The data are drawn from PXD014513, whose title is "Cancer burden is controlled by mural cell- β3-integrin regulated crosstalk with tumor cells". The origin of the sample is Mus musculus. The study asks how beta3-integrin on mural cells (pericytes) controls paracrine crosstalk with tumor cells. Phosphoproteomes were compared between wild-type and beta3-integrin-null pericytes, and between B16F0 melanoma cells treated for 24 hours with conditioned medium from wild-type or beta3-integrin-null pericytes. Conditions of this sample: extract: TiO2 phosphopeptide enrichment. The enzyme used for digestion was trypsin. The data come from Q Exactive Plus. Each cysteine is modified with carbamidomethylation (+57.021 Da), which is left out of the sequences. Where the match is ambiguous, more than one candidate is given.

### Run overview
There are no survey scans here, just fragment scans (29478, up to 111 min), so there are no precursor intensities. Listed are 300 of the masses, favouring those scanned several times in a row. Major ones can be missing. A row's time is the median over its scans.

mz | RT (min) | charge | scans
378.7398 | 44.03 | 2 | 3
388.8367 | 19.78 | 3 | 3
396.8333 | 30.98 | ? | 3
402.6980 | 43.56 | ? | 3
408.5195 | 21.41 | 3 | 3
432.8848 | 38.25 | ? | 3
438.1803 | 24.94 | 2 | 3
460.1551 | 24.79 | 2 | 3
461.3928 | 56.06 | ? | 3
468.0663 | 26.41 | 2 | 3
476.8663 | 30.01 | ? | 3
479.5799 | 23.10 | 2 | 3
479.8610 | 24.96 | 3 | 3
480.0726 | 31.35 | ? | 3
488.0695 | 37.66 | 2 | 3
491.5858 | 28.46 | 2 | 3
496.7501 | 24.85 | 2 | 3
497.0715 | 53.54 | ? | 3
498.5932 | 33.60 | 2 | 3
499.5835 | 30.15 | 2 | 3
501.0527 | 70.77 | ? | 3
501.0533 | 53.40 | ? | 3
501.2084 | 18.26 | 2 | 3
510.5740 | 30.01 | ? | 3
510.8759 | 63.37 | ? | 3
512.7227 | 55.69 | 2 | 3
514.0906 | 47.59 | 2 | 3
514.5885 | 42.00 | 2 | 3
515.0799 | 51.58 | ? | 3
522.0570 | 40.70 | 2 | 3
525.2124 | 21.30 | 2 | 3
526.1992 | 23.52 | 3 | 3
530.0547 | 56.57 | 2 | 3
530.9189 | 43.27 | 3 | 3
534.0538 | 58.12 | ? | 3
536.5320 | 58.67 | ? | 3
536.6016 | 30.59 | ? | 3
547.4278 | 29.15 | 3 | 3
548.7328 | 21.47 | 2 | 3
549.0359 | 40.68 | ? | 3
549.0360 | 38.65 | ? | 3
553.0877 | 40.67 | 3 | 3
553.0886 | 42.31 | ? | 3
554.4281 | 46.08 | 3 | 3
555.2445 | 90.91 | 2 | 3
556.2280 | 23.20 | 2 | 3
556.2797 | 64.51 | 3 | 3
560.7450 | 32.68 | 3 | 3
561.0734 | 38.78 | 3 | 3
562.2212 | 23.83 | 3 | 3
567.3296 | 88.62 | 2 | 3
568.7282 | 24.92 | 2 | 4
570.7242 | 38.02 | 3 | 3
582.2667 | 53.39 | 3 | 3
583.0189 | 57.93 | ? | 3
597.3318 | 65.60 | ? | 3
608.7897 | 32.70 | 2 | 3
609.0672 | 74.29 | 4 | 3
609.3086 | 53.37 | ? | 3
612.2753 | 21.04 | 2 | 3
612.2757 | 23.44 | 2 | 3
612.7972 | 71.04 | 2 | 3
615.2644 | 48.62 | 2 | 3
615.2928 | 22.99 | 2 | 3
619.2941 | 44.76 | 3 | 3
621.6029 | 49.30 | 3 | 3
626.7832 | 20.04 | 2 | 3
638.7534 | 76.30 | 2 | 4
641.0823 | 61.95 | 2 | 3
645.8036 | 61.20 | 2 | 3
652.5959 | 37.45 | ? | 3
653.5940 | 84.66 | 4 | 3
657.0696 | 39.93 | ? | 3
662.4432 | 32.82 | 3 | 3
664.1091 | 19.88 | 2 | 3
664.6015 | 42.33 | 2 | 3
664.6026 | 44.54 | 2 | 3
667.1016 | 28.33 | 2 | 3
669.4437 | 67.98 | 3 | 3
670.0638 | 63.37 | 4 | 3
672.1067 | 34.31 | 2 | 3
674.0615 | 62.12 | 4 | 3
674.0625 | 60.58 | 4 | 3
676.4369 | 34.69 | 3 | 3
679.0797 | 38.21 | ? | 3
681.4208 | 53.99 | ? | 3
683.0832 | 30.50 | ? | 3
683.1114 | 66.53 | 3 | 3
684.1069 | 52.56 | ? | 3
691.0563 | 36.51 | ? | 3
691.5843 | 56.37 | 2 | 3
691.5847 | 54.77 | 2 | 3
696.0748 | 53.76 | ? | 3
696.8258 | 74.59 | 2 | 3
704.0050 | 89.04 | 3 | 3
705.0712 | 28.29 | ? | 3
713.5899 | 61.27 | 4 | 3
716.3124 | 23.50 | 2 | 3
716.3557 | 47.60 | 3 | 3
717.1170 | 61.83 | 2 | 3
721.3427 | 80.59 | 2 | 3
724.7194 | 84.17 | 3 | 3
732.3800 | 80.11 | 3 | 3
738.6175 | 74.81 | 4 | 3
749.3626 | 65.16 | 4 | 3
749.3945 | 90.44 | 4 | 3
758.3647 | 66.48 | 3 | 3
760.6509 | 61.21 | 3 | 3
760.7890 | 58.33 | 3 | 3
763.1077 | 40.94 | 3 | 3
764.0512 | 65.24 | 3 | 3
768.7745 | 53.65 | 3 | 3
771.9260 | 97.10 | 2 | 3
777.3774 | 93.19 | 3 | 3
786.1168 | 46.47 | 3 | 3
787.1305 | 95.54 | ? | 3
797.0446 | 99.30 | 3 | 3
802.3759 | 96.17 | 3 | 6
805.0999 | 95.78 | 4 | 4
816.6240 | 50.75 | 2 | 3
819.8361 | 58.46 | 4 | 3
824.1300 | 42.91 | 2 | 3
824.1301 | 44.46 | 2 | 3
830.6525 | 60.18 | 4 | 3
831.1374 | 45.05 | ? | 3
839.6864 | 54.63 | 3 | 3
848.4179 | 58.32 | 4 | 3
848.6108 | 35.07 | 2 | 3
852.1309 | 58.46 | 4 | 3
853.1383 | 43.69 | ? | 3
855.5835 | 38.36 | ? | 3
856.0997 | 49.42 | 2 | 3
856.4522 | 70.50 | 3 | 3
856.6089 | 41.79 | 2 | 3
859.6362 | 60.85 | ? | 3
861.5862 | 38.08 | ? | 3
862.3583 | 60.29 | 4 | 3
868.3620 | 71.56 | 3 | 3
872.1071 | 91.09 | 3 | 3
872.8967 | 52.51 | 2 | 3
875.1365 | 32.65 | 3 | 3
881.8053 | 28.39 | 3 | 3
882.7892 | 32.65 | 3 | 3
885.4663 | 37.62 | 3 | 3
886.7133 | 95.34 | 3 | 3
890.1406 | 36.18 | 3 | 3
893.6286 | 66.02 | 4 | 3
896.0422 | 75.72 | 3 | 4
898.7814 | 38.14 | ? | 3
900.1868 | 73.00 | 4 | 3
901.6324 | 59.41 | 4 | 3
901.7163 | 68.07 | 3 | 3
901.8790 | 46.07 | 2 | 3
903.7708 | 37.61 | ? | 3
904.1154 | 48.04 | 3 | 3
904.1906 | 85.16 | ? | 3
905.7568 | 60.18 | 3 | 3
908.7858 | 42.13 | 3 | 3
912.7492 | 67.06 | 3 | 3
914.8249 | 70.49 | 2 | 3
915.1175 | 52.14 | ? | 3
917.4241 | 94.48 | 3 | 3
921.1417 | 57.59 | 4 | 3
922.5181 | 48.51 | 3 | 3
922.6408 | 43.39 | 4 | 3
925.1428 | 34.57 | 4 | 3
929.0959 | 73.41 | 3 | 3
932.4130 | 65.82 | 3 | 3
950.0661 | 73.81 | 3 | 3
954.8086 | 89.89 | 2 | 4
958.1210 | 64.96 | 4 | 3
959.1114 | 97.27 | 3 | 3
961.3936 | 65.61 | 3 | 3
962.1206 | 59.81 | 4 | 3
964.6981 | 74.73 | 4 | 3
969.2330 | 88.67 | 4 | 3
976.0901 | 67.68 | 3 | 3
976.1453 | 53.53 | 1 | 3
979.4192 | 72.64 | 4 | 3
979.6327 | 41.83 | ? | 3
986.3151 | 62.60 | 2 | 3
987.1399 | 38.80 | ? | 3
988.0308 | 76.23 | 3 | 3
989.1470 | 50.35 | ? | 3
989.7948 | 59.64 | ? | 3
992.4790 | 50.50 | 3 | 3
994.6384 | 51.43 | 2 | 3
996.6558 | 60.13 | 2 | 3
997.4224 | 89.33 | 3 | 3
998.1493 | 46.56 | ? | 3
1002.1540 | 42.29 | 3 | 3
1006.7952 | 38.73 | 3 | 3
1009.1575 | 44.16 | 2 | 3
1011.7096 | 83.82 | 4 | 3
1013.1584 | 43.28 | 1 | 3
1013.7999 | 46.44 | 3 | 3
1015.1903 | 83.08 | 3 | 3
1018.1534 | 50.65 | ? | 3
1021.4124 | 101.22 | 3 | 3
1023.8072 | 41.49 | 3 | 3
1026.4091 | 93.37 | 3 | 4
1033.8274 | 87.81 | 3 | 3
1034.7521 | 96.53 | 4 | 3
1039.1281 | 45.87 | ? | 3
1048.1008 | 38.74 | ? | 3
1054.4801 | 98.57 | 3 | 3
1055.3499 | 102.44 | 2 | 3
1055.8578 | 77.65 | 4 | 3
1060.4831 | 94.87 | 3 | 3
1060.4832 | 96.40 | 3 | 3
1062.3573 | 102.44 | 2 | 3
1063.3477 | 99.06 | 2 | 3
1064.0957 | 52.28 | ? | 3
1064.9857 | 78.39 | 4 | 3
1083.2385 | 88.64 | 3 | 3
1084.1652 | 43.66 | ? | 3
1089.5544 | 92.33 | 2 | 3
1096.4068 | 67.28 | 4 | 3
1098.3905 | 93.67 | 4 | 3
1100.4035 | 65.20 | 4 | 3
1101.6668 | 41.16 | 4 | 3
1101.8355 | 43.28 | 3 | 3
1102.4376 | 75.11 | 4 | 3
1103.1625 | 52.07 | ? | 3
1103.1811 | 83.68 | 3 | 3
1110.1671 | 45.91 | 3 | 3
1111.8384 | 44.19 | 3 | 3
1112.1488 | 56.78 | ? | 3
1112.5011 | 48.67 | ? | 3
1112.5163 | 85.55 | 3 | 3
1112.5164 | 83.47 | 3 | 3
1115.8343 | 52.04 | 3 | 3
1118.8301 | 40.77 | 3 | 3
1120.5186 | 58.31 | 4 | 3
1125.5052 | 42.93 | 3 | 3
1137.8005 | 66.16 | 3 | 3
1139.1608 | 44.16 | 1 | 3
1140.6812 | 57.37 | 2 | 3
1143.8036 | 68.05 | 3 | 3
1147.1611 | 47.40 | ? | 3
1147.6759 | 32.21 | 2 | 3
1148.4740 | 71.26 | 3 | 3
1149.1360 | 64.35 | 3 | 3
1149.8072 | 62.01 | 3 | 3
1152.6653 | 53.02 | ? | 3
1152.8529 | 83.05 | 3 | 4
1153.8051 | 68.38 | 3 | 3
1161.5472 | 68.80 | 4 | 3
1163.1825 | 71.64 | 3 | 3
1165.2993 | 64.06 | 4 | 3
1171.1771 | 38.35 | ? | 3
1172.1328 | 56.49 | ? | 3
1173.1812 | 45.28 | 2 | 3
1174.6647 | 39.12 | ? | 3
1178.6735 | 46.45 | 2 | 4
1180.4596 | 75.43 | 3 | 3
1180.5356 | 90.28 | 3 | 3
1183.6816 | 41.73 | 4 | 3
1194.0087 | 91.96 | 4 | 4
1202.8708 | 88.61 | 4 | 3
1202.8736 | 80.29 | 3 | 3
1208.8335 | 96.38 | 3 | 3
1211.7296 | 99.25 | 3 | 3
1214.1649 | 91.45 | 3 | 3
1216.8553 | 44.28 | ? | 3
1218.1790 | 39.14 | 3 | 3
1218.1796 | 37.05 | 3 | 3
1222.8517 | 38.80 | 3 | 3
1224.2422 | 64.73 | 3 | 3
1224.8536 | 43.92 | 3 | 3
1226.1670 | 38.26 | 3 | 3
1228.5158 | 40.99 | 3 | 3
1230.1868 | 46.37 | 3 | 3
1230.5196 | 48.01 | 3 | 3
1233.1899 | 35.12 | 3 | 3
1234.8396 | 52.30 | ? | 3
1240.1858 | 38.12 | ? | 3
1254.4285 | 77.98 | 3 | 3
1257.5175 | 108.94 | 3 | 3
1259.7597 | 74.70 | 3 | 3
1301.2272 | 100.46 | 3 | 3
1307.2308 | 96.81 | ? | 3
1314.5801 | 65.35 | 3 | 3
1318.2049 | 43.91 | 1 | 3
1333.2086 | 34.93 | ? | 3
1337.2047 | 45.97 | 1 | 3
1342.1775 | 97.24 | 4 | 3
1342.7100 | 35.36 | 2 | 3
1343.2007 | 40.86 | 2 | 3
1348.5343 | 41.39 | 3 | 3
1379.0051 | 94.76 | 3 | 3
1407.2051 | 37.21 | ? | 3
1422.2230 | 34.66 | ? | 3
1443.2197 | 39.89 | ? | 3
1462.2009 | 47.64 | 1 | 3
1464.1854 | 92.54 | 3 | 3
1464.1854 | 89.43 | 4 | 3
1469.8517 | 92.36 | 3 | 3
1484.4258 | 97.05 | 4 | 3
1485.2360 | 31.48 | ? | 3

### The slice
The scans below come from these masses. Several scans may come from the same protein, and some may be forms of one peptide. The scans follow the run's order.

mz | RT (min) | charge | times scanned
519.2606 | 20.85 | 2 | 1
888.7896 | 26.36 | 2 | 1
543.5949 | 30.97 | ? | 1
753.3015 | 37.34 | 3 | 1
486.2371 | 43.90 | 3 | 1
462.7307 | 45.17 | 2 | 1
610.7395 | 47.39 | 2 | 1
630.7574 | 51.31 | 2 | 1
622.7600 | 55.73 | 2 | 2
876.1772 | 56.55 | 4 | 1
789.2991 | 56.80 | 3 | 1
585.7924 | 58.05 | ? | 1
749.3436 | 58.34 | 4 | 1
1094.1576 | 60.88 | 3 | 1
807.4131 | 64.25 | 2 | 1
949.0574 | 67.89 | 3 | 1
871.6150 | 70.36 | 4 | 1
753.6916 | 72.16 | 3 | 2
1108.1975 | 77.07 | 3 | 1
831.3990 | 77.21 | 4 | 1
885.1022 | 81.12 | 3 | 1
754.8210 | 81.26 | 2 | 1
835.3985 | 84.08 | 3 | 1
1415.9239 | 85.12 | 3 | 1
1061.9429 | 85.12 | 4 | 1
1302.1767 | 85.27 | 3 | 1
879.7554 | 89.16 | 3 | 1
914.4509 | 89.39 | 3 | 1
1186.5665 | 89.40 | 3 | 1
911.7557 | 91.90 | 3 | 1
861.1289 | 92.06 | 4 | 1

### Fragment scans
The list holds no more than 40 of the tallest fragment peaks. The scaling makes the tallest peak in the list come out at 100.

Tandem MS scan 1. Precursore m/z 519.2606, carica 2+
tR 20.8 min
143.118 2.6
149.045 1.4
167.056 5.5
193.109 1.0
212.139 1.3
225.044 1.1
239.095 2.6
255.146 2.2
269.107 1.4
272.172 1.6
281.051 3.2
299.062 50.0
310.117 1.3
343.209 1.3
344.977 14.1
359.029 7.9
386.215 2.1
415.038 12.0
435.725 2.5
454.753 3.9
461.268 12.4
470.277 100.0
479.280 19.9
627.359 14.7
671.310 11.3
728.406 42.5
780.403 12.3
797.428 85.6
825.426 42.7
Marked peaks: 212.139 (b(2)-H3PO4+); 255.146 (y(2)-NH3+); 272.172 (y(2)+); 310.117 (b(2)+); 386.215 (y(3)+); 470.277 (precursor-H3PO4++); 728.406 (y(6)+)
Possible peptides: {"T(+79.97)KLTQNPR": "85%", "another sequence or form": "15%"}
From: 4933411G11Rik protein (Spdye4b, Q8CDE8)

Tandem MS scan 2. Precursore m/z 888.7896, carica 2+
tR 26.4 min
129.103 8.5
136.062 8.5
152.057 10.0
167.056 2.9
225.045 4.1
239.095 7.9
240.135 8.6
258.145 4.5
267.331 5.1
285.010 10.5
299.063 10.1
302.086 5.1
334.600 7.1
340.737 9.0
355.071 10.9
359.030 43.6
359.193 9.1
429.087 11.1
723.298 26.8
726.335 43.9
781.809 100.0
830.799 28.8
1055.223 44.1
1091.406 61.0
Marked peaks: 129.103 (y(1)-H2O+); 240.135 (b(2)-H2O+); 258.145 (b(2)+); 359.193 (b(3)+); 723.298 (y(6)+)
Possible peptides: {"EKTMS(+79.97)S(+79.97)DDEECSAK": "50%", "another sequence or form": "50%"}
From: Integrator complex subunit 10 (Ints10, Q8K2A7), if the peptide is right

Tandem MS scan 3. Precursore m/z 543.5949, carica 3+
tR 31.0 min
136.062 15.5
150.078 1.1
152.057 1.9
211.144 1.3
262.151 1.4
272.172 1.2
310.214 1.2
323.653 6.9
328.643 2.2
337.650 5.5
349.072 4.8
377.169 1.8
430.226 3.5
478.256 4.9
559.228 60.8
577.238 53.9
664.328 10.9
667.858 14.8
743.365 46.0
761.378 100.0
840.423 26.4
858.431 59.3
Marked peaks: 262.151 (y(2)+); 328.643 (b(6)-H2O++); 337.650 (b(6)++); 377.169 (b(7)-H2O++); 559.228 (b(5)-H2O+); 577.238 (b(5)+); 664.328 (y(6)+); 743.365 (y(7)-H2O+); 761.378 (y(7)+); 840.423 (y(8)-H2O+); 858.431 (y(8)+)
Possible peptides: {"KPS(+79.97)PSPPPPTATESR": "70%", "KPSPS(+79.97)PPPPTATESR": "20%"}
The site of the modification is ambiguous.
From: SWI/SNF complex subunit SMARCC1 (Smarcc1, P97496)

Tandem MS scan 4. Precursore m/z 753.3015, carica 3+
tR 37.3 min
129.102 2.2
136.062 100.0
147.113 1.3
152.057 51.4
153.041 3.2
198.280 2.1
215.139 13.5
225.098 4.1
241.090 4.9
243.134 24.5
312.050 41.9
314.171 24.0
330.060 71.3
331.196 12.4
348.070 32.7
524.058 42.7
Marked peaks: 129.102 (y(1)-H2O+); 147.113 (y(1)+); 215.139 (a(2)+); 241.090 (y(4)-NH3++); 243.134 (b(2)+); 314.171 (b(3)+); 331.196 (y(3)+)
Possible peptides: {"LEAVSHTSDMHCGYGDS(+79.97)PSK": "45%", "another sequence or form": "55%"}
From: Adenylyl cyclase-associated protein 1 (Cap1, P40124), if the peptide is right

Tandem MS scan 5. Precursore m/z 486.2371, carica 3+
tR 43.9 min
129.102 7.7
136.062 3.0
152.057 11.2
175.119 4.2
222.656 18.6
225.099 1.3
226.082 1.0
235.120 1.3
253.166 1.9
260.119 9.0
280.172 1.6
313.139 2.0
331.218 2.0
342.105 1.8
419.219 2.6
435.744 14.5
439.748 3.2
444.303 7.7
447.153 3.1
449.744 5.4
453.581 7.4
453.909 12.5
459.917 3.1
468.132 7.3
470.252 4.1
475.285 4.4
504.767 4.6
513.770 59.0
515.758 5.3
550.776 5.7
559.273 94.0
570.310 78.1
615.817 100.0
Marked peaks: 175.119 (y(1)+); 222.656 (y(3)++); 280.172 (y(4)++); 331.218 (y(2)+); 435.744 (y(7)-H3PO4++); 444.303 (y(3)+); 453.581 (precursor-H3PO4+++); 515.758 (y(8)-H3PO4++); 559.273 (y(9)-H3PO4++); 615.817 (y(10)-H3PO4++)
Possible peptides: {"KLSCS(+79.97)LEDLRR": "99%"}
From: Liprin-beta-2 (Ppfibp2, O35711)

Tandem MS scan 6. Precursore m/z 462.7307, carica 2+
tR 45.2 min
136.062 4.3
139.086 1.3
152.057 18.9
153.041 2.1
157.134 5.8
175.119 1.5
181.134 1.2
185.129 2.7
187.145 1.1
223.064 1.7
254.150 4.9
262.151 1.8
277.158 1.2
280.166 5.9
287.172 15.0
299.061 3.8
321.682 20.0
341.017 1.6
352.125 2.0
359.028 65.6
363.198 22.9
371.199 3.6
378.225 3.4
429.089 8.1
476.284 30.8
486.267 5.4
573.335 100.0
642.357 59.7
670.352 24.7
Marked peaks: 157.134 (a(2)+); 175.119 (y(1)+); 185.129 (b(2)+); 254.150 (b(3)-H3PO4+); 262.151 (y(2)+); 287.172 (y(5)++); 321.682 (y(6)-H3PO4++); 352.125 (b(3)+); 363.198 (y(3)+); 378.225 (y(7)-H3PO4++); 476.284 (y(4)+); 573.335 (y(5)+); 642.357 (y(6)-H3PO4+)
Possible peptides: {"ALS(+79.97)PITSR": "99%"}
From: E1A-binding protein p400 (Ep400, Q8CHI8)

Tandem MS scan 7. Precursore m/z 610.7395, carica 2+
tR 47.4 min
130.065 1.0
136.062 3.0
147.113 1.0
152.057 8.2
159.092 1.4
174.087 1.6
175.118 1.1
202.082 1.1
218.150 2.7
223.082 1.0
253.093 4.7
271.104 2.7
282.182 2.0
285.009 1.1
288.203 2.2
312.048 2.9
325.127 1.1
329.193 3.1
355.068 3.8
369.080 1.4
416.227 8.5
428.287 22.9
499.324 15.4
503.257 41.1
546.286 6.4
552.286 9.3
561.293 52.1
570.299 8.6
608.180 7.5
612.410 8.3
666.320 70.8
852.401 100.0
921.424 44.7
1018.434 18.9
Marked peaks: 159.092 (imm W); 174.087 (a(2)+); 175.118 (y(1)+); 202.082 (b(2)+); 271.104 (b(3)-H3PO4+); 329.193 (y(3)+); 369.080 (b(3)+); 416.227 (y(4)+); 503.257 (y(5)+); 666.320 (y(6)+); 852.401 (y(7)+); 921.424 (y(8)-H3PO4+)
Possible peptides: {"NSS(+79.97)WYSSGPR": "98%"}
From: Spermatogenesis-associated serine-rich protein 2 (Spats2, Q8K1N4)

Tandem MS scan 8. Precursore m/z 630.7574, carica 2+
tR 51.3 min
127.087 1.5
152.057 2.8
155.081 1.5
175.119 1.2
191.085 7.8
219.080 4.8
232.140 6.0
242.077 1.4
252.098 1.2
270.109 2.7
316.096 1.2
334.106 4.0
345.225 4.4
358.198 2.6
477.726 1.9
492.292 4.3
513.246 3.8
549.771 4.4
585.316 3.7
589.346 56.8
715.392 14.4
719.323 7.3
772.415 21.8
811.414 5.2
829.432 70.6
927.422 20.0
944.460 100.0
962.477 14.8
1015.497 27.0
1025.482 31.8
Marked peaks: 155.081 (b(2)-CH4SO+); 175.119 (y(1)+); 191.085 (a(2)+); 219.080 (b(2)+); 232.140 (y(2)+); 270.109 (b(3)-CH4SO+); 316.096 (b(3)-H2O+); 334.106 (b(3)+); 345.225 (y(3)+); 358.198 (y(7)-H3PO4++); 492.292 (y(4)+); 589.346 (y(5)+); 715.392 (y(7)-H3PO4+); 772.415 (y(8)-H3PO4+); 829.432 (y(9)-H3PO4+); 944.460 (y(10)-H3PO4+); 1015.497 (y(11)-H3PO4+)
Possible peptides: {"M(+15.99)ADGGGS(+79.97)PFLGR": "99%"}
From: Vinexin (Sorbs3, Q9R1Z8)

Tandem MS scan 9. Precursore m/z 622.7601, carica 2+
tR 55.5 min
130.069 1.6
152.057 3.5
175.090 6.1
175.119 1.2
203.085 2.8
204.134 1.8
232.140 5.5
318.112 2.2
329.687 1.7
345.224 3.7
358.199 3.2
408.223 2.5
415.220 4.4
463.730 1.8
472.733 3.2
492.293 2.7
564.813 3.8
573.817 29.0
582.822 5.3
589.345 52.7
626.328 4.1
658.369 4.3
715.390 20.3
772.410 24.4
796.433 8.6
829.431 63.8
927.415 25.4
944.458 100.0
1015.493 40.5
Against scan 8, the neutral mass is about 15.99 Da lighter. Shared peaks include scan 8's y(1)+, y(2)+, y(3)+, y(4)+ and y(5)+. Shifted by that mass: that scan's b(2)+ to 203.085, b(3)+ to 318.112.
Marked peaks: 175.090 (a(2)+); 175.119 (y(1)+); 203.085 (b(2)+); 232.140 (y(2)+); 318.112 (b(3)+); 329.687 (y(6)-H3PO4++); 345.224 (y(3)+); 358.199 (y(7)-H3PO4++); 415.220 (y(9)-H3PO4++); 472.733 (y(10)-H3PO4++); 492.293 (y(4)+); 589.345 (y(5)+); 658.369 (y(6)-H3PO4+); 715.390 (y(7)-H3PO4+); 772.410 (y(8)-H3PO4+); 829.431 (y(9)-H3PO4+); 927.415 (y(9)+); 944.458 (y(10)-H3PO4+); 1015.493 (y(11)-H3PO4+)
Possible peptides: {"MADGGGS(+79.97)PFLGR": "99%"}
From: Vinexin (Sorbs3, Q9R1Z8)

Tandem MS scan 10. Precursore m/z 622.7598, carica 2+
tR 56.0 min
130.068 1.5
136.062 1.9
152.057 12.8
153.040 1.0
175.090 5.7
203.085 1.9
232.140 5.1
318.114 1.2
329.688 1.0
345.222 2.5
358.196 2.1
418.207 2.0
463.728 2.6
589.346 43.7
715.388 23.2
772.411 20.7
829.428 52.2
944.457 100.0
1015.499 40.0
The same precursor as scan 9. The peaks in common include that scan's b(2)+, b(3)+, y(2)+, y(3)+ and y(5)+.
Marked peaks: 175.090 (a(2)+); 203.085 (b(2)+); 232.140 (y(2)+); 318.114 (b(3)+); 329.688 (y(6)-H3PO4++); 345.222 (y(3)+); 358.196 (y(7)-H3PO4++); 589.346 (y(5)+); 715.388 (y(7)-H3PO4+); 772.411 (y(8)-H3PO4+); 829.428 (y(9)-H3PO4+); 944.457 (y(10)-H3PO4+); 1015.499 (y(11)-H3PO4+)
Possible peptides: {"MADGGGS(+79.97)PFLGR": "99%"}
From: Vinexin (Sorbs3, Q9R1Z8)

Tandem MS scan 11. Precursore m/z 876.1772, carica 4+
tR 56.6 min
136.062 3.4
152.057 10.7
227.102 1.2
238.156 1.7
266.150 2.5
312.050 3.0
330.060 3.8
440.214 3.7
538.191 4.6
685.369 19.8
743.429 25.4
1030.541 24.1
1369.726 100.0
Marked peaks: 227.102 (int(PE)); 685.369 (y(12)++); 743.429 (y(6)+); 1030.541 (y(9)+); 1369.726 (y(12)+)
Possible peptides: {"SDS(+79.97)PVPTAPTSSGPKPSTTSVAPELATDPELEKK": "20%", "SDSPVPTAPTSSGPKPSTTS(+79.97)VAPELATDPELEKK": "5%", "SDSPVPTAPTSSGPKPS(+79.97)TTSVAPELATDPELEKK": "5%", "SDSPVPTAPTS(+79.97)SGPKPSTTSVAPELATDPELEKK": "5%", "another sequence or form": "65%"}
The site of the modification is ambiguous.
From: N(6)-adenosine-methyltransferase catalytic subunit METTL3 (Mettl3, Q8C3P7), if the peptide is right

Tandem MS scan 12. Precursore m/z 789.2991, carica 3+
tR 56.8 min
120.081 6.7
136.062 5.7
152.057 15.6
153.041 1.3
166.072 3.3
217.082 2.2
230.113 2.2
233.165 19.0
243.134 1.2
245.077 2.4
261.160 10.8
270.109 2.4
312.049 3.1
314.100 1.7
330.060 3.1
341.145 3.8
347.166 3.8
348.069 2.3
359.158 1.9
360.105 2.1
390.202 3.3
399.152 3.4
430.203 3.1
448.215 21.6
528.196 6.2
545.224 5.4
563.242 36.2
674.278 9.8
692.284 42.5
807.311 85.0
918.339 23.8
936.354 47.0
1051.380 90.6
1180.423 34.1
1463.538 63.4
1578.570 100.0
Marked peaks: 120.081 (imm F); 217.082 (int(ES)); 230.113 (int(SAA)); 233.165 (a(2)+); 243.134 (int(LE)); 245.077 (int(DE)); 261.160 (b(2)+); 347.166 (y(3)+); 359.158 (int(ESAA)); 360.105 (int(DED)); 390.202 (b(3)+); 430.203 (y(4)-H2O+); 448.215 (y(4)+); 563.242 (y(5)+); 674.278 (y(6)-H2O+); 692.284 (y(6)+); 807.311 (y(7)+); 918.339 (y(8)-H2O+); 936.354 (y(8)+); 1051.380 (y(9)+); 1180.423 (y(10)+); 1463.538 (y(13)-H3PO4+); 1578.570 (y(14)-H3PO4+)
Possible peptides: {"FLESAAADVS(+79.97)DEDEDEDTDGR": "80%", "FLES(+79.97)AAADVSDEDEDEDTDGR": "20%"}
The site of the modification is ambiguous.
From: Striatin (Strn, O55106)

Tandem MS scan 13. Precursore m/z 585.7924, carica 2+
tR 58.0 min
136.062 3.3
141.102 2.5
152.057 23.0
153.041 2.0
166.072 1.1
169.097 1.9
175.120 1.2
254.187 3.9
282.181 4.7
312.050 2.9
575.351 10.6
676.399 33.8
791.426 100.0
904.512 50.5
Marked peaks: 169.097 (b(2)-H3PO4+); 175.120 (y(1)+); 282.181 (b(3)-H3PO4+); 575.351 (y(5)+); 676.399 (y(6)+); 791.426 (y(7)+); 904.512 (y(8)+)
Possible peptides: {"S(+79.97)VIDTSTIVR": "99%"}
From: Striatin (Strn, O55106)

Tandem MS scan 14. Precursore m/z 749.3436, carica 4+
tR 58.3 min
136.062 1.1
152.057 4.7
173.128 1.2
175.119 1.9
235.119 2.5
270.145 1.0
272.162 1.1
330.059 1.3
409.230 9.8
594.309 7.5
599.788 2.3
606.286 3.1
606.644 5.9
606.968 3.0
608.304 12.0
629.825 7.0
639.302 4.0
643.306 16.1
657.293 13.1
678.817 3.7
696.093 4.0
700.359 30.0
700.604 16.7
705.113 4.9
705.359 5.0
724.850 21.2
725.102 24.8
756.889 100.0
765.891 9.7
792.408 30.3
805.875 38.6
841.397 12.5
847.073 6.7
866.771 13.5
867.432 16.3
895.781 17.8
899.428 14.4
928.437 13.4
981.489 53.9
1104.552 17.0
Marked peaks: 175.119 (y(1)+); 235.119 (int(PH)); 270.145 (b(3)-H3PO4+); 409.230 (y(3)+); 608.304 (b(11)-H3PO4++); 639.302 (y(16)+++); 657.293 (b(11)++); 724.850 (precursor-H3PO4++++); 725.102 (precursor-H3PO4++++ M+1); 756.889 (y(13)-H3PO4++); 792.408 (y(14)-H3PO4++); 805.875 (y(13)++); 841.397 (y(14)++); 981.489 (b(9)-H3PO4+)
Possible peptides: {"LS(+79.97)SAWRPNSPHAPYFSSSRPLS(+79.97)PHR": "25%", "LSSAWRPNS(+79.97)PHAPYFSSSRPLS(+79.97)PHR": "20%", "LSS(+79.97)AWRPNSPHAPYFSSSRPLS(+79.97)PHR": "15%", "another sequence or form": "40%"}
The site of the modification is ambiguous.
From: Vinexin (Sorbs3, Q9R1Z8), if the peptide is right

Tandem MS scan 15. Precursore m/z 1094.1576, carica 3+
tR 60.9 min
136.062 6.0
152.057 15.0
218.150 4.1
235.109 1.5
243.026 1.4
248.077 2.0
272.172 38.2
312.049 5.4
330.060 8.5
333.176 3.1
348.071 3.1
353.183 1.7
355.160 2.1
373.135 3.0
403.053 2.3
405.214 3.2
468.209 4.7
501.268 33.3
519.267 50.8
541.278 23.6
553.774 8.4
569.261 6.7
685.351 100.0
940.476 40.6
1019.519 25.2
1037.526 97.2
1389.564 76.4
Marked peaks: 218.150 (y(2)+); 235.109 (b(2)+); 333.176 (y(3)+); 353.183 (int(PPGT)); 355.160 (int(PADA)); 405.214 (b(4)+); 468.209 (int(PSPAD)); 501.268 (y(5)+); 519.267 (y(11)++); 553.774 (y(12)-H3PO4++); 685.351 (y(7)+); 940.476 (y(10)+); 1019.519 (y(11)-H2O+); 1037.526 (y(11)+)
Possible peptides: {"AYLGYQATPSGSSGSLSTSSSSS(+79.97)PPGTPSPADAK": "25%", "AYLGYQAT(+79.97)PSGSSGSLSTSSSSSPPGTPSPADAK": "15%", "AYLGYQATPSGSSGSLSTSSS(+79.97)SSPPGTPSPADAK": "10%", "AYLGYQATPSGSSGSLSTSS(+79.97)SSSPPGTPSPADAK": "5%", "another sequence or form": "45%"}
The site of the modification is ambiguous.
From: CCAAT/enhancer-binding protein beta (Cebpb, P28033), if the peptide is right

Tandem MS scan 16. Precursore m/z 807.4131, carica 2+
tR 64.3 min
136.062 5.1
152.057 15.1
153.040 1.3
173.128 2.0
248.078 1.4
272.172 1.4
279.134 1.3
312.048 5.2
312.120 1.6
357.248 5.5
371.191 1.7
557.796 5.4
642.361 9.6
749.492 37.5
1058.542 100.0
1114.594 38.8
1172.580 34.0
Marked peaks: 312.120 (b(3)-H2O+); 357.248 (y(3)+); 371.191 (int(AEVA)); 557.796 (y(10)++); 749.492 (y(7)+); 1114.594 (y(10)+)
Possible peptides: {"EAEVAPTS(+79.97)PPVVPLK": "55%", "another sequence or form": "45%"}
From: KAT8 regulatory NSL complex subunit 1 (Kansl1, Q80TG1), if the peptide is right

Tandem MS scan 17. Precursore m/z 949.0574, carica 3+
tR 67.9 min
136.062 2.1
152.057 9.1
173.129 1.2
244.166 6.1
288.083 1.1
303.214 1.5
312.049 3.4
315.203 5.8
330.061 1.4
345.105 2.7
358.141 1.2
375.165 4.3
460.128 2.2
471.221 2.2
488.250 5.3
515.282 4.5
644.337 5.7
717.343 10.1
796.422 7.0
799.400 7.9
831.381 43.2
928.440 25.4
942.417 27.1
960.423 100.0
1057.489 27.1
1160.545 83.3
Marked peaks: 244.166 (y(2)+); 288.083 (int(DGD)); 315.203 (y(3)+); 345.105 (int(DGDG)); 358.141 (b(3)-NH3+); 375.165 (b(3)+); 471.221 (b(4)-NH3+); 488.250 (b(4)+); 515.282 (y(5)+); 717.343 (y(7)+); 799.400 (b(7)-H3PO4+); 831.381 (y(8)+); 928.440 (b(8)-H3PO4+); 942.417 (y(9)-H2O+); 960.423 (y(9)+); 1057.489 (b(9)-H3PO4+); 1160.545 (y(11)+)
Possible peptides: {"NPYLLS(+79.97)EEEDGDGDASIENSDAEAPK": "90%"}
From: Ribosome quality control complex subunit NEMF (Nemf, Q8CCP0)

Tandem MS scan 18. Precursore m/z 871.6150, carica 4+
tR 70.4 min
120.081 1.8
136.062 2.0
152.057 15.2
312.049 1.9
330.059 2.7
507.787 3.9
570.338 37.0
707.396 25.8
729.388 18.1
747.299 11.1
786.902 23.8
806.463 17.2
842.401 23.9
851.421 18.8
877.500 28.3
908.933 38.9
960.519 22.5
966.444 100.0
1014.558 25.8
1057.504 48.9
Marked peaks: 120.081 (imm F); 507.787 (y(9)++); 570.338 (y(5)+); 707.396 (y(6)+); 729.388 (y(13)++); 747.299 (b(7)-H3PO4+); 786.902 (y(14)++); 806.463 (y(7)+); 851.421 (y(15)++); 877.500 (y(8)+); 908.933 (y(16)++); 966.444 (y(17)++); 1014.558 (y(9)+); 1057.504 (y(19)-H3PO4++)
Possible peptides: {"GTFS(+79.97)DQELDAQS(+79.97)LDDEDDSLQHAVHPALNR": "55%", "GT(+79.97)FSDQELDAQS(+79.97)LDDEDDSLQHAVHPALNR": "30%", "another sequence or form": "15%"}
The site of the modification is ambiguous.
From: SLAIN motif-containing protein 2 (Slain2, Q8CI08)

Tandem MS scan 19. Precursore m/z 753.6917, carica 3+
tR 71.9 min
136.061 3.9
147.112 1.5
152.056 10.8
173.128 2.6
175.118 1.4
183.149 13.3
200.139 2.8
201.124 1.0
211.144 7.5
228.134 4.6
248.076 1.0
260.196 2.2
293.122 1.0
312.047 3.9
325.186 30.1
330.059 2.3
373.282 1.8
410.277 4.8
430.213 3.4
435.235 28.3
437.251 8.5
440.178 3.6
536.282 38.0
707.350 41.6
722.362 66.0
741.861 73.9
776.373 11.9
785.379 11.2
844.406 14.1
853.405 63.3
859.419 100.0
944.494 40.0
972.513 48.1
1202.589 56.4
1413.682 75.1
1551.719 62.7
Marked peaks: 175.118 (y(1)+); 183.149 (a(2)+); 200.139 (int(IN-CO)); 211.144 (b(2)+); 228.134 (int(IN)); 325.186 (b(3)+); 430.213 (y(6)++); 435.235 (y(3)+); 536.282 (y(4)+); 707.350 (y(11)++); 722.362 (y(5)+); 741.861 (y(12)-H3PO4++); 785.379 (y(13)-H3PO4++); 859.419 (y(6)+); 972.513 (y(7)+); 1202.589 (y(9)+); 1413.682 (y(11)+)
Possible peptides: {"PINLGPSS(+79.97)PNTEIHWTPYR": "98%"}
From: Vinexin (Sorbs3, Q9R1Z8)

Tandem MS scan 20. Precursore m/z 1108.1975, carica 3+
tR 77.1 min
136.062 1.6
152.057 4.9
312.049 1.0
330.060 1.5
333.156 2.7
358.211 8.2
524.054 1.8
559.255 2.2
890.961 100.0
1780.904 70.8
Marked peaks: 333.156 (b(3)+); 358.211 (y(3)+); 559.255 (b(6)-NH3+); 890.961 (y(17)++); 1780.904 (y(17)+)
Possible peptides: {"FGQAATMEGIGAIGGT(+79.97)PPAFNRPAPGAEFAPNK": "40%", "FGQAAT(+79.97)MEGIGAIGGTPPAFNRPAPGAEFAPNK": "20%", "another sequence or form": "40%"}
The site of the modification is ambiguous.
From: Non-POU domain-containing octamer-binding protein (Nono, Q99K48), if the peptide is right

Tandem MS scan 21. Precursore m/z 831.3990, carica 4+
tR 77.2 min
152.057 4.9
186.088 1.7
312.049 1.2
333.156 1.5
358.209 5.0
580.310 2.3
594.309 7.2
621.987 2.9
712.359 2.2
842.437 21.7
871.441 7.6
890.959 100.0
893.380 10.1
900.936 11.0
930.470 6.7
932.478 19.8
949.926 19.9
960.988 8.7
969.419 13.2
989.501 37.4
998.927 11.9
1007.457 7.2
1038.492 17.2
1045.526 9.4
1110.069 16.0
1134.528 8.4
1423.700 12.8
Marked peaks: 186.088 (int(GQ)); 333.156 (b(3)+); 358.209 (y(3)+); 594.309 (y(17)+++); 842.437 (y(16)++); 890.959 (y(17)++); 893.380 (b(9)+); 930.470 (y(9)+); 932.478 (y(18)-H3PO4++); 960.988 (y(19)-H3PO4++); 989.501 (y(20)-H3PO4++); 1038.492 (y(20)++); 1110.069 (y(23)-H3PO4++); 1134.528 (b(12)+)
Possible peptides: {"FGQAATMEGIGAIGGT(+79.97)PPAFNRPAPGAEFAPNK": "90%"}
From: Non-POU domain-containing octamer-binding protein (Nono, Q99K48)

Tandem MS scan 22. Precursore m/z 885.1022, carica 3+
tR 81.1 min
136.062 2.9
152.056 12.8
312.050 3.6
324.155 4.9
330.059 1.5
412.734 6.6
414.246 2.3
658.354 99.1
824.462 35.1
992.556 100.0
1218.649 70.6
Marked peaks: 324.155 (int(PPE)); 412.734 (y(8)++); 414.246 (y(4)+); 658.354 (y(13)++); 824.462 (y(8)+); 992.556 (y(10)+); 1218.649 (y(12)+)
Possible peptides: {"LFGTS(+79.97)PAAEVTPSPPEPAPALEAPAR": "30%", "LFGTSPAAEVT(+79.97)PSPPEPAPALEAPAR": "15%", "LFGTSPAAEVTPS(+79.97)PPEPAPALEAPAR": "10%", "another sequence or form": "45%"}
The site of the modification is ambiguous.
From: Rab-like protein 6 (Rabl6, Q5U3K5), if the peptide is right

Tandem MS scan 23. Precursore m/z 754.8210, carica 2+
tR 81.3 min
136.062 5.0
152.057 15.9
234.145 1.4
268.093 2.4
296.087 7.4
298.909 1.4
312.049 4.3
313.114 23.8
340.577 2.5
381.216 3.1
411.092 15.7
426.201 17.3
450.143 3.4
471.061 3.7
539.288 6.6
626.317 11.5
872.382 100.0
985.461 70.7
Marked peaks: 234.145 (y(2)+); 313.114 (b(3)-H3PO4+); 381.216 (y(3)+); 411.092 (b(3)+); 426.201 (b(4)-H3PO4+); 539.288 (y(5)+); 626.317 (y(6)+); 872.382 (y(8)+); 985.461 (y(9)+)
Possible peptides: {"S(+79.97)DQLLDMSSAFSK": "99%"}
From: Vesicle-associated membrane protein 5 (Vamp5, Q9Z2P8)

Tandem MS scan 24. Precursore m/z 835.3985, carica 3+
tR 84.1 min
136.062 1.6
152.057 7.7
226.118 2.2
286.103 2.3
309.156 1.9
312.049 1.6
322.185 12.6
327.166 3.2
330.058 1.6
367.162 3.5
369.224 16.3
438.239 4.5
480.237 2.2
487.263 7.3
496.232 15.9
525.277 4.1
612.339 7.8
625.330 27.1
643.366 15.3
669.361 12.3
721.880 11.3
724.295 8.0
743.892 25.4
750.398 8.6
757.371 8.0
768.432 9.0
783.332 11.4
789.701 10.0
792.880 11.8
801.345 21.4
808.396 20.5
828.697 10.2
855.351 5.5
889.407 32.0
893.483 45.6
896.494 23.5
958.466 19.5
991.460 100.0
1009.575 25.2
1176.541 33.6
Marked peaks: 226.118 (int(PQ)); 286.103 (b(3)-H2O+); 309.156 (int(PQT-H2O)); 327.166 (int(PQT)); 369.224 (y(3)+); 496.232 (y(9)++); 525.277 (y(5)-H3PO4+); 625.330 (int(PQTLGQ)); 724.295 (y(6)+); 808.396 (y(15)++); 889.407 (b(8)+); 893.483 (y(9)-H3PO4+); 991.460 (y(9)+); 1176.541 (y(11)+)
Possible peptides: {"DSTMNLNIPQTLGQPGLTSS(+79.97)PPR": "85%", "another sequence or form": "15%"}
From: FYVE, RhoGEF and PH domain-containing protein 4 (Fgd4, Q91ZT5)

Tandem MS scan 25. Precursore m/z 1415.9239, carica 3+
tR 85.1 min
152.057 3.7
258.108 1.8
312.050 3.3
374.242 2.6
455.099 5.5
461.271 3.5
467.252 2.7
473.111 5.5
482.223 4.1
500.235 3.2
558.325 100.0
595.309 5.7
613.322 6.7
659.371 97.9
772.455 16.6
Marked peaks: 258.108 (int(QE)); 374.242 (y(3)+); 461.271 (y(4)+); 482.223 (b(4)-H2O+); 500.235 (b(4)+); 558.325 (y(5)+); 595.309 (b(5)-H2O+); 613.322 (b(5)+); 659.371 (y(6)+); 772.455 (y(7)+)
Possible peptides: {"ELQELLIDGREEEEEEEECEDS(+79.97)DDDGGGWITPSNIK as its M+1 isotope": "60%", "another sequence or form": "40%"}
From: RNA-binding protein NOB1 (Nob1, Q8BW10), if the peptide is right

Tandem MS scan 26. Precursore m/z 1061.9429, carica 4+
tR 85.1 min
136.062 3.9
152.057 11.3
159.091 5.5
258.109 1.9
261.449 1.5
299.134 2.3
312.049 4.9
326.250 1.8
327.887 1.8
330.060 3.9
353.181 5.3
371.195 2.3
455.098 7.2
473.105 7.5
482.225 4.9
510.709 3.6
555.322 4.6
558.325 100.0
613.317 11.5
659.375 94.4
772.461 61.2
Marked peaks: 159.091 (imm W); 258.109 (int(QE)); 299.134 (int(PSN)); 353.181 (b(3)-H2O+); 371.195 (b(3)+); 482.225 (b(4)-H2O+); 558.325 (y(5)+); 613.317 (b(5)+); 659.375 (y(6)+); 772.461 (y(7)+)
Possible peptides: {"ELQELLIDGREEEEEEEECEDS(+79.97)DDDGGGWITPSNIK": "60%", "another sequence or form": "40%"}
From: RNA-binding protein NOB1 (Nob1, Q8BW10), if the peptide is right

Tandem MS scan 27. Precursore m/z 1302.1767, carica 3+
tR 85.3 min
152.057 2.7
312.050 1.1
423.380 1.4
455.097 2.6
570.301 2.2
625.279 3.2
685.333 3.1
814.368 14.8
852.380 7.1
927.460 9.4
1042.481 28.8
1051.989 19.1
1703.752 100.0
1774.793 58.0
Marked peaks: 570.301 (y(5)+); 685.333 (y(6)+); 814.368 (y(7)+); 852.380 (y(15)++); 927.460 (y(8)+); 1042.481 (y(9)+); 1703.752 (y(15)+); 1774.793 (y(16)+)
Possible peptides: {"GPQQDS(+79.97)DS(+79.97)DDGEALGGNPMVAGFQDDVDIEDQTHGK": "60%", "another sequence or form": "40%"}
From: Rab-like protein 6 (Rabl6, Q5U3K5), if the peptide is right

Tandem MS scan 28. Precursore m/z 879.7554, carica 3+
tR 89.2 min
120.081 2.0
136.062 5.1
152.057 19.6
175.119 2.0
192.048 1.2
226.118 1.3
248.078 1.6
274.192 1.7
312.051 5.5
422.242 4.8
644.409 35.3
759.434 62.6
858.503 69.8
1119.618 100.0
Marked peaks: 120.081 (imm F); 175.119 (y(1)+); 226.118 (int(GAP)); 274.192 (y(2)+); 422.242 (int(PGPGL)); 644.409 (y(6)+); 759.434 (y(7)+); 858.503 (y(8)+); 1119.618 (y(11)+)
Possible peptides: {"AGAPGPGLGICSNS(+79.97)PTGGFVDASVLVR as its M+1 isotope": "50%", "AGAPGPGLGICS(+79.97)NSPTGGFVDASVLVR as its M+1 isotope": "10%", "another sequence or form": "40%"}
The site of the modification is ambiguous.
From: E1A-binding protein p400 (Ep400, Q8CHI8), if the peptide is right

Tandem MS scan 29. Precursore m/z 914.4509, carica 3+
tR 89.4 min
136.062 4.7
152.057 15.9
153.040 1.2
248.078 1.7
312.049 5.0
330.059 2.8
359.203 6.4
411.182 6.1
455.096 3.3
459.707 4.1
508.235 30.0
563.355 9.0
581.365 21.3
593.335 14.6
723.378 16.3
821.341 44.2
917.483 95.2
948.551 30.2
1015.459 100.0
Marked peaks: 359.203 (y(3)+); 411.182 (y(7)++); 459.707 (y(8)++); 508.235 (y(9)++); 563.355 (b(6)-H2O+); 581.365 (b(6)+); 723.378 (y(7)-H3PO4+); 917.483 (y(9)-H3PO4+); 948.551 (b(11)+); 1015.459 (y(9)+)
Possible peptides: {"TPGVLLPGVGGPSAFGMTSPPPPTS(+79.97)PSR": "50%", "TPGVLLPGVGGPSAFGMTSPPPPT(+79.97)SPSR": "5%", "another sequence or form": "45%"}
The site of the modification is ambiguous.
From: E1A-binding protein p400 (Ep400, Q8CHI8), if the peptide is right

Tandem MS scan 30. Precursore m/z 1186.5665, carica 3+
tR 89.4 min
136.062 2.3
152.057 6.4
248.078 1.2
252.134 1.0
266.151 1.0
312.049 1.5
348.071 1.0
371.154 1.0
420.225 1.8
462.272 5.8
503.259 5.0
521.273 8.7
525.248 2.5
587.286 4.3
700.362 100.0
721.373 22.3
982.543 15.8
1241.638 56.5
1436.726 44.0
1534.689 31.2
Marked peaks: 252.134 (int(PPG)); 266.151 (int(PPA)); 371.154 (int(PDGT)); 420.225 (int(PAPPG)); 462.272 (int(PPAPV)); 521.273 (int(PPGTPA)); 525.248 (b(6)+); 700.362 (y(6)+); 721.373 (b(8)+); 1241.638 (b(14)+); 1436.726 (y(14)-H3PO4+); 1534.689 (y(14)+)
Possible peptides: {"GAMPPAPVPPGTPAPPGPATMMPDGTLGLT(+79.97)PPTTER": "55%", "GAMPPAPVPPGTPAPPGPATMMPDGT(+79.97)LGLTPPTTER": "5%", "another sequence or form": "40%"}
The site of the modification is ambiguous.
From: Non-POU domain-containing octamer-binding protein (Nono, Q99K48), if the peptide is right

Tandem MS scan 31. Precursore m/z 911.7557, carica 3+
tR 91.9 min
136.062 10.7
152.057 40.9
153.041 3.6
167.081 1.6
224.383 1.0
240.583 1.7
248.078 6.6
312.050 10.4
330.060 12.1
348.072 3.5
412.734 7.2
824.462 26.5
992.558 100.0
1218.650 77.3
Marked peaks: 412.734 (y(8)++); 824.462 (y(8)+); 992.558 (y(10)+); 1218.650 (y(12)+)
Possible peptides: {"LFGTS(+79.97)PAAEVTPS(+79.97)PPEPAPALEAPAR": "25%", "LFGTS(+79.97)PAAEVT(+79.97)PSPPEPAPALEAPAR": "15%", "LFGTSPAAEVT(+79.97)PS(+79.97)PPEPAPALEAPAR": "10%", "another sequence or form": "50%"}
The site of the modification is ambiguous.
From: Rab-like protein 6 (Rabl6, Q5U3K5), if the peptide is right

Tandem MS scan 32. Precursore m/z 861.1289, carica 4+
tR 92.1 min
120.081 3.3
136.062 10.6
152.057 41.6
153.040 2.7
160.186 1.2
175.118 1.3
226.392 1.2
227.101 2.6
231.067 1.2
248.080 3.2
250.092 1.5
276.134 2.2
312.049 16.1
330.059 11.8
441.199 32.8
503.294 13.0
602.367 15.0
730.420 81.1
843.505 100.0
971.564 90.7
Marked peaks: 120.081 (imm F); 175.118 (y(1)+); 227.101 (int(PE)); 276.134 (int(FQ)); 441.199 (int(PEVD)); 503.294 (y(4)+); 602.367 (y(5)+); 730.420 (y(6)+); 843.505 (y(7)+); 971.564 (y(8)+)
Possible peptides: {"KAS(+79.97)DDGGDS(+79.97)PEHDADIPEVDLFQLQVNTLR": "60%", "another sequence or form": "40%"}
From: Histone deacetylase complex subunit SAP30L (Sap30l, Q5SQF8), if the peptide is right

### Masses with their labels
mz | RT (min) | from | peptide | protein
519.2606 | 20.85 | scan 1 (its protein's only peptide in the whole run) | T(+79.97)KLTQNPR | Spdye4b (rests on one peptide)
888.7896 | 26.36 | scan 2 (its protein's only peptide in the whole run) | EKTMS(+79.97)S(+79.97)DDEECSAK (uncertain) | Ints10, if the peptide is right (rests on one peptide)
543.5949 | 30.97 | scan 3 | KPS(+79.97)PSPPPPTATESR (site uncertain) | Smarcc1
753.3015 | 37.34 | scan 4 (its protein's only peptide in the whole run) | LEAVSHTSDMHCGYGDS(+79.97)PSK (only a guess) | Cap1, if the peptide is right (rests on one peptide)
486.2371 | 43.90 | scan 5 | KLSCS(+79.97)LEDLRR | Ppfibp2
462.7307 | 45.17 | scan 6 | ALS(+79.97)PITSR | Ep400
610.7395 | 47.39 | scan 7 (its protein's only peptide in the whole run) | NSS(+79.97)WYSSGPR | Spats2 (rests on one peptide)
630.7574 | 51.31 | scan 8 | M(+15.99)ADGGGS(+79.97)PFLGR | Sorbs3
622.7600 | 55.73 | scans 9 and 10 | MADGGGS(+79.97)PFLGR | Sorbs3
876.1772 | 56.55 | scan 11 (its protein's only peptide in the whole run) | SDS(+79.97)PVPTAPTSSGPKPSTTSVAPELATDPELEKK (only a guess) | Mettl3, if the peptide is right (rests on one peptide)
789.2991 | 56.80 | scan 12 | FLESAAADVS(+79.97)DEDEDEDTDGR (site uncertain) | Strn
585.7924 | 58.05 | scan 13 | S(+79.97)VIDTSTIVR | Strn
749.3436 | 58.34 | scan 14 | LS(+79.97)SAWRPNSPHAPYFSSSRPLS(+79.97)PHR (only a guess) | Sorbs3, if the peptide is right
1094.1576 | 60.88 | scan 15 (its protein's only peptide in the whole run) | AYLGYQATPSGSSGSLSTSSSSS(+79.97)PPGTPSPADAK (only a guess) | Cebpb, if the peptide is right (rests on one peptide)
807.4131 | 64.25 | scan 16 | EAEVAPTS(+79.97)PPVVPLK (uncertain) | Kansl1, if the peptide is right
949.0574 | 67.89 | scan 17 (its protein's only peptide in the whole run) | NPYLLS(+79.97)EEEDGDGDASIENSDAEAPK | Nemf (rests on one peptide)
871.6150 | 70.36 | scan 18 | GTFS(+79.97)DQELDAQS(+79.97)LDDEDDSLQHAVHPALNR (site uncertain) | Slain2
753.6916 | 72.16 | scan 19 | PINLGPSS(+79.97)PNTEIHWTPYR | Sorbs3
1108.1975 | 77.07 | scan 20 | FGQAATMEGIGAIGGT(+79.97)PPAFNRPAPGAEFAPNK (only a guess) | Nono, if the peptide is right
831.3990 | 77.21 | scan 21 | FGQAATMEGIGAIGGT(+79.97)PPAFNRPAPGAEFAPNK | Nono
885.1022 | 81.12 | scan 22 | LFGTS(+79.97)PAAEVTPSPPEPAPALEAPAR (only a guess) | Rabl6, if the peptide is right
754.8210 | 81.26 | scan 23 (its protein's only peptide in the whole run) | S(+79.97)DQLLDMSSAFSK | Vamp5 (rests on one peptide)
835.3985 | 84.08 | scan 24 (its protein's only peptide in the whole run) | DSTMNLNIPQTLGQPGLTSS(+79.97)PPR | Fgd4 (rests on one peptide)
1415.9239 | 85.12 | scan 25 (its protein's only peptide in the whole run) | ELQELLIDGREEEEEEEECEDS(+79.97)DDDGGGWITPSNIK as its M+1 isotope (uncertain) | Nob1, if the peptide is right (rests on one peptide)
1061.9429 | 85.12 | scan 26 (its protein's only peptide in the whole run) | ELQELLIDGREEEEEEEECEDS(+79.97)DDDGGGWITPSNIK (uncertain) | Nob1, if the peptide is right (rests on one peptide)
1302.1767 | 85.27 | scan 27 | GPQQDS(+79.97)DS(+79.97)DDGEALGGNPMVAGFQDDVDIEDQTHGK (uncertain) | Rabl6, if the peptide is right
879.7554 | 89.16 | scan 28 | AGAPGPGLGICSNS(+79.97)PTGGFVDASVLVR as its M+1 isotope (only a guess) | Ep400, if the peptide is right
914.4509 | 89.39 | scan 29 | TPGVLLPGVGGPSAFGMTSPPPPTS(+79.97)PSR (uncertain) | Ep400, if the peptide is right
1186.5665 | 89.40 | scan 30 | GAMPPAPVPPGTPAPPGPATMMPDGTLGLT(+79.97)PPTTER (uncertain) | Nono, if the peptide is right
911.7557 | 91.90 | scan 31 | LFGTS(+79.97)PAAEVTPS(+79.97)PPEPAPALEAPAR (only a guess) | Rabl6, if the peptide is right
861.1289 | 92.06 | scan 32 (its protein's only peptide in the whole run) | KAS(+79.97)DDGGDS(+79.97)PEHDADIPEVDLFQLQVNTLR (uncertain) | Sap30l, if the peptide is right (rests on one peptide)

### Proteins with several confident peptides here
- Scans 8, 9, 10 and 19: 2 peptides of Vinexin (Sorbs3, Q9R1Z8). These scans cover residues 406-417 and 662-680 of its 733 residues. Scan 14 may belong here too.
- Scans 12 and 13: 2 peptides of Striatin (Strn, O55106). These scans cover residues 236-256 and 259-268 of its 780 residues.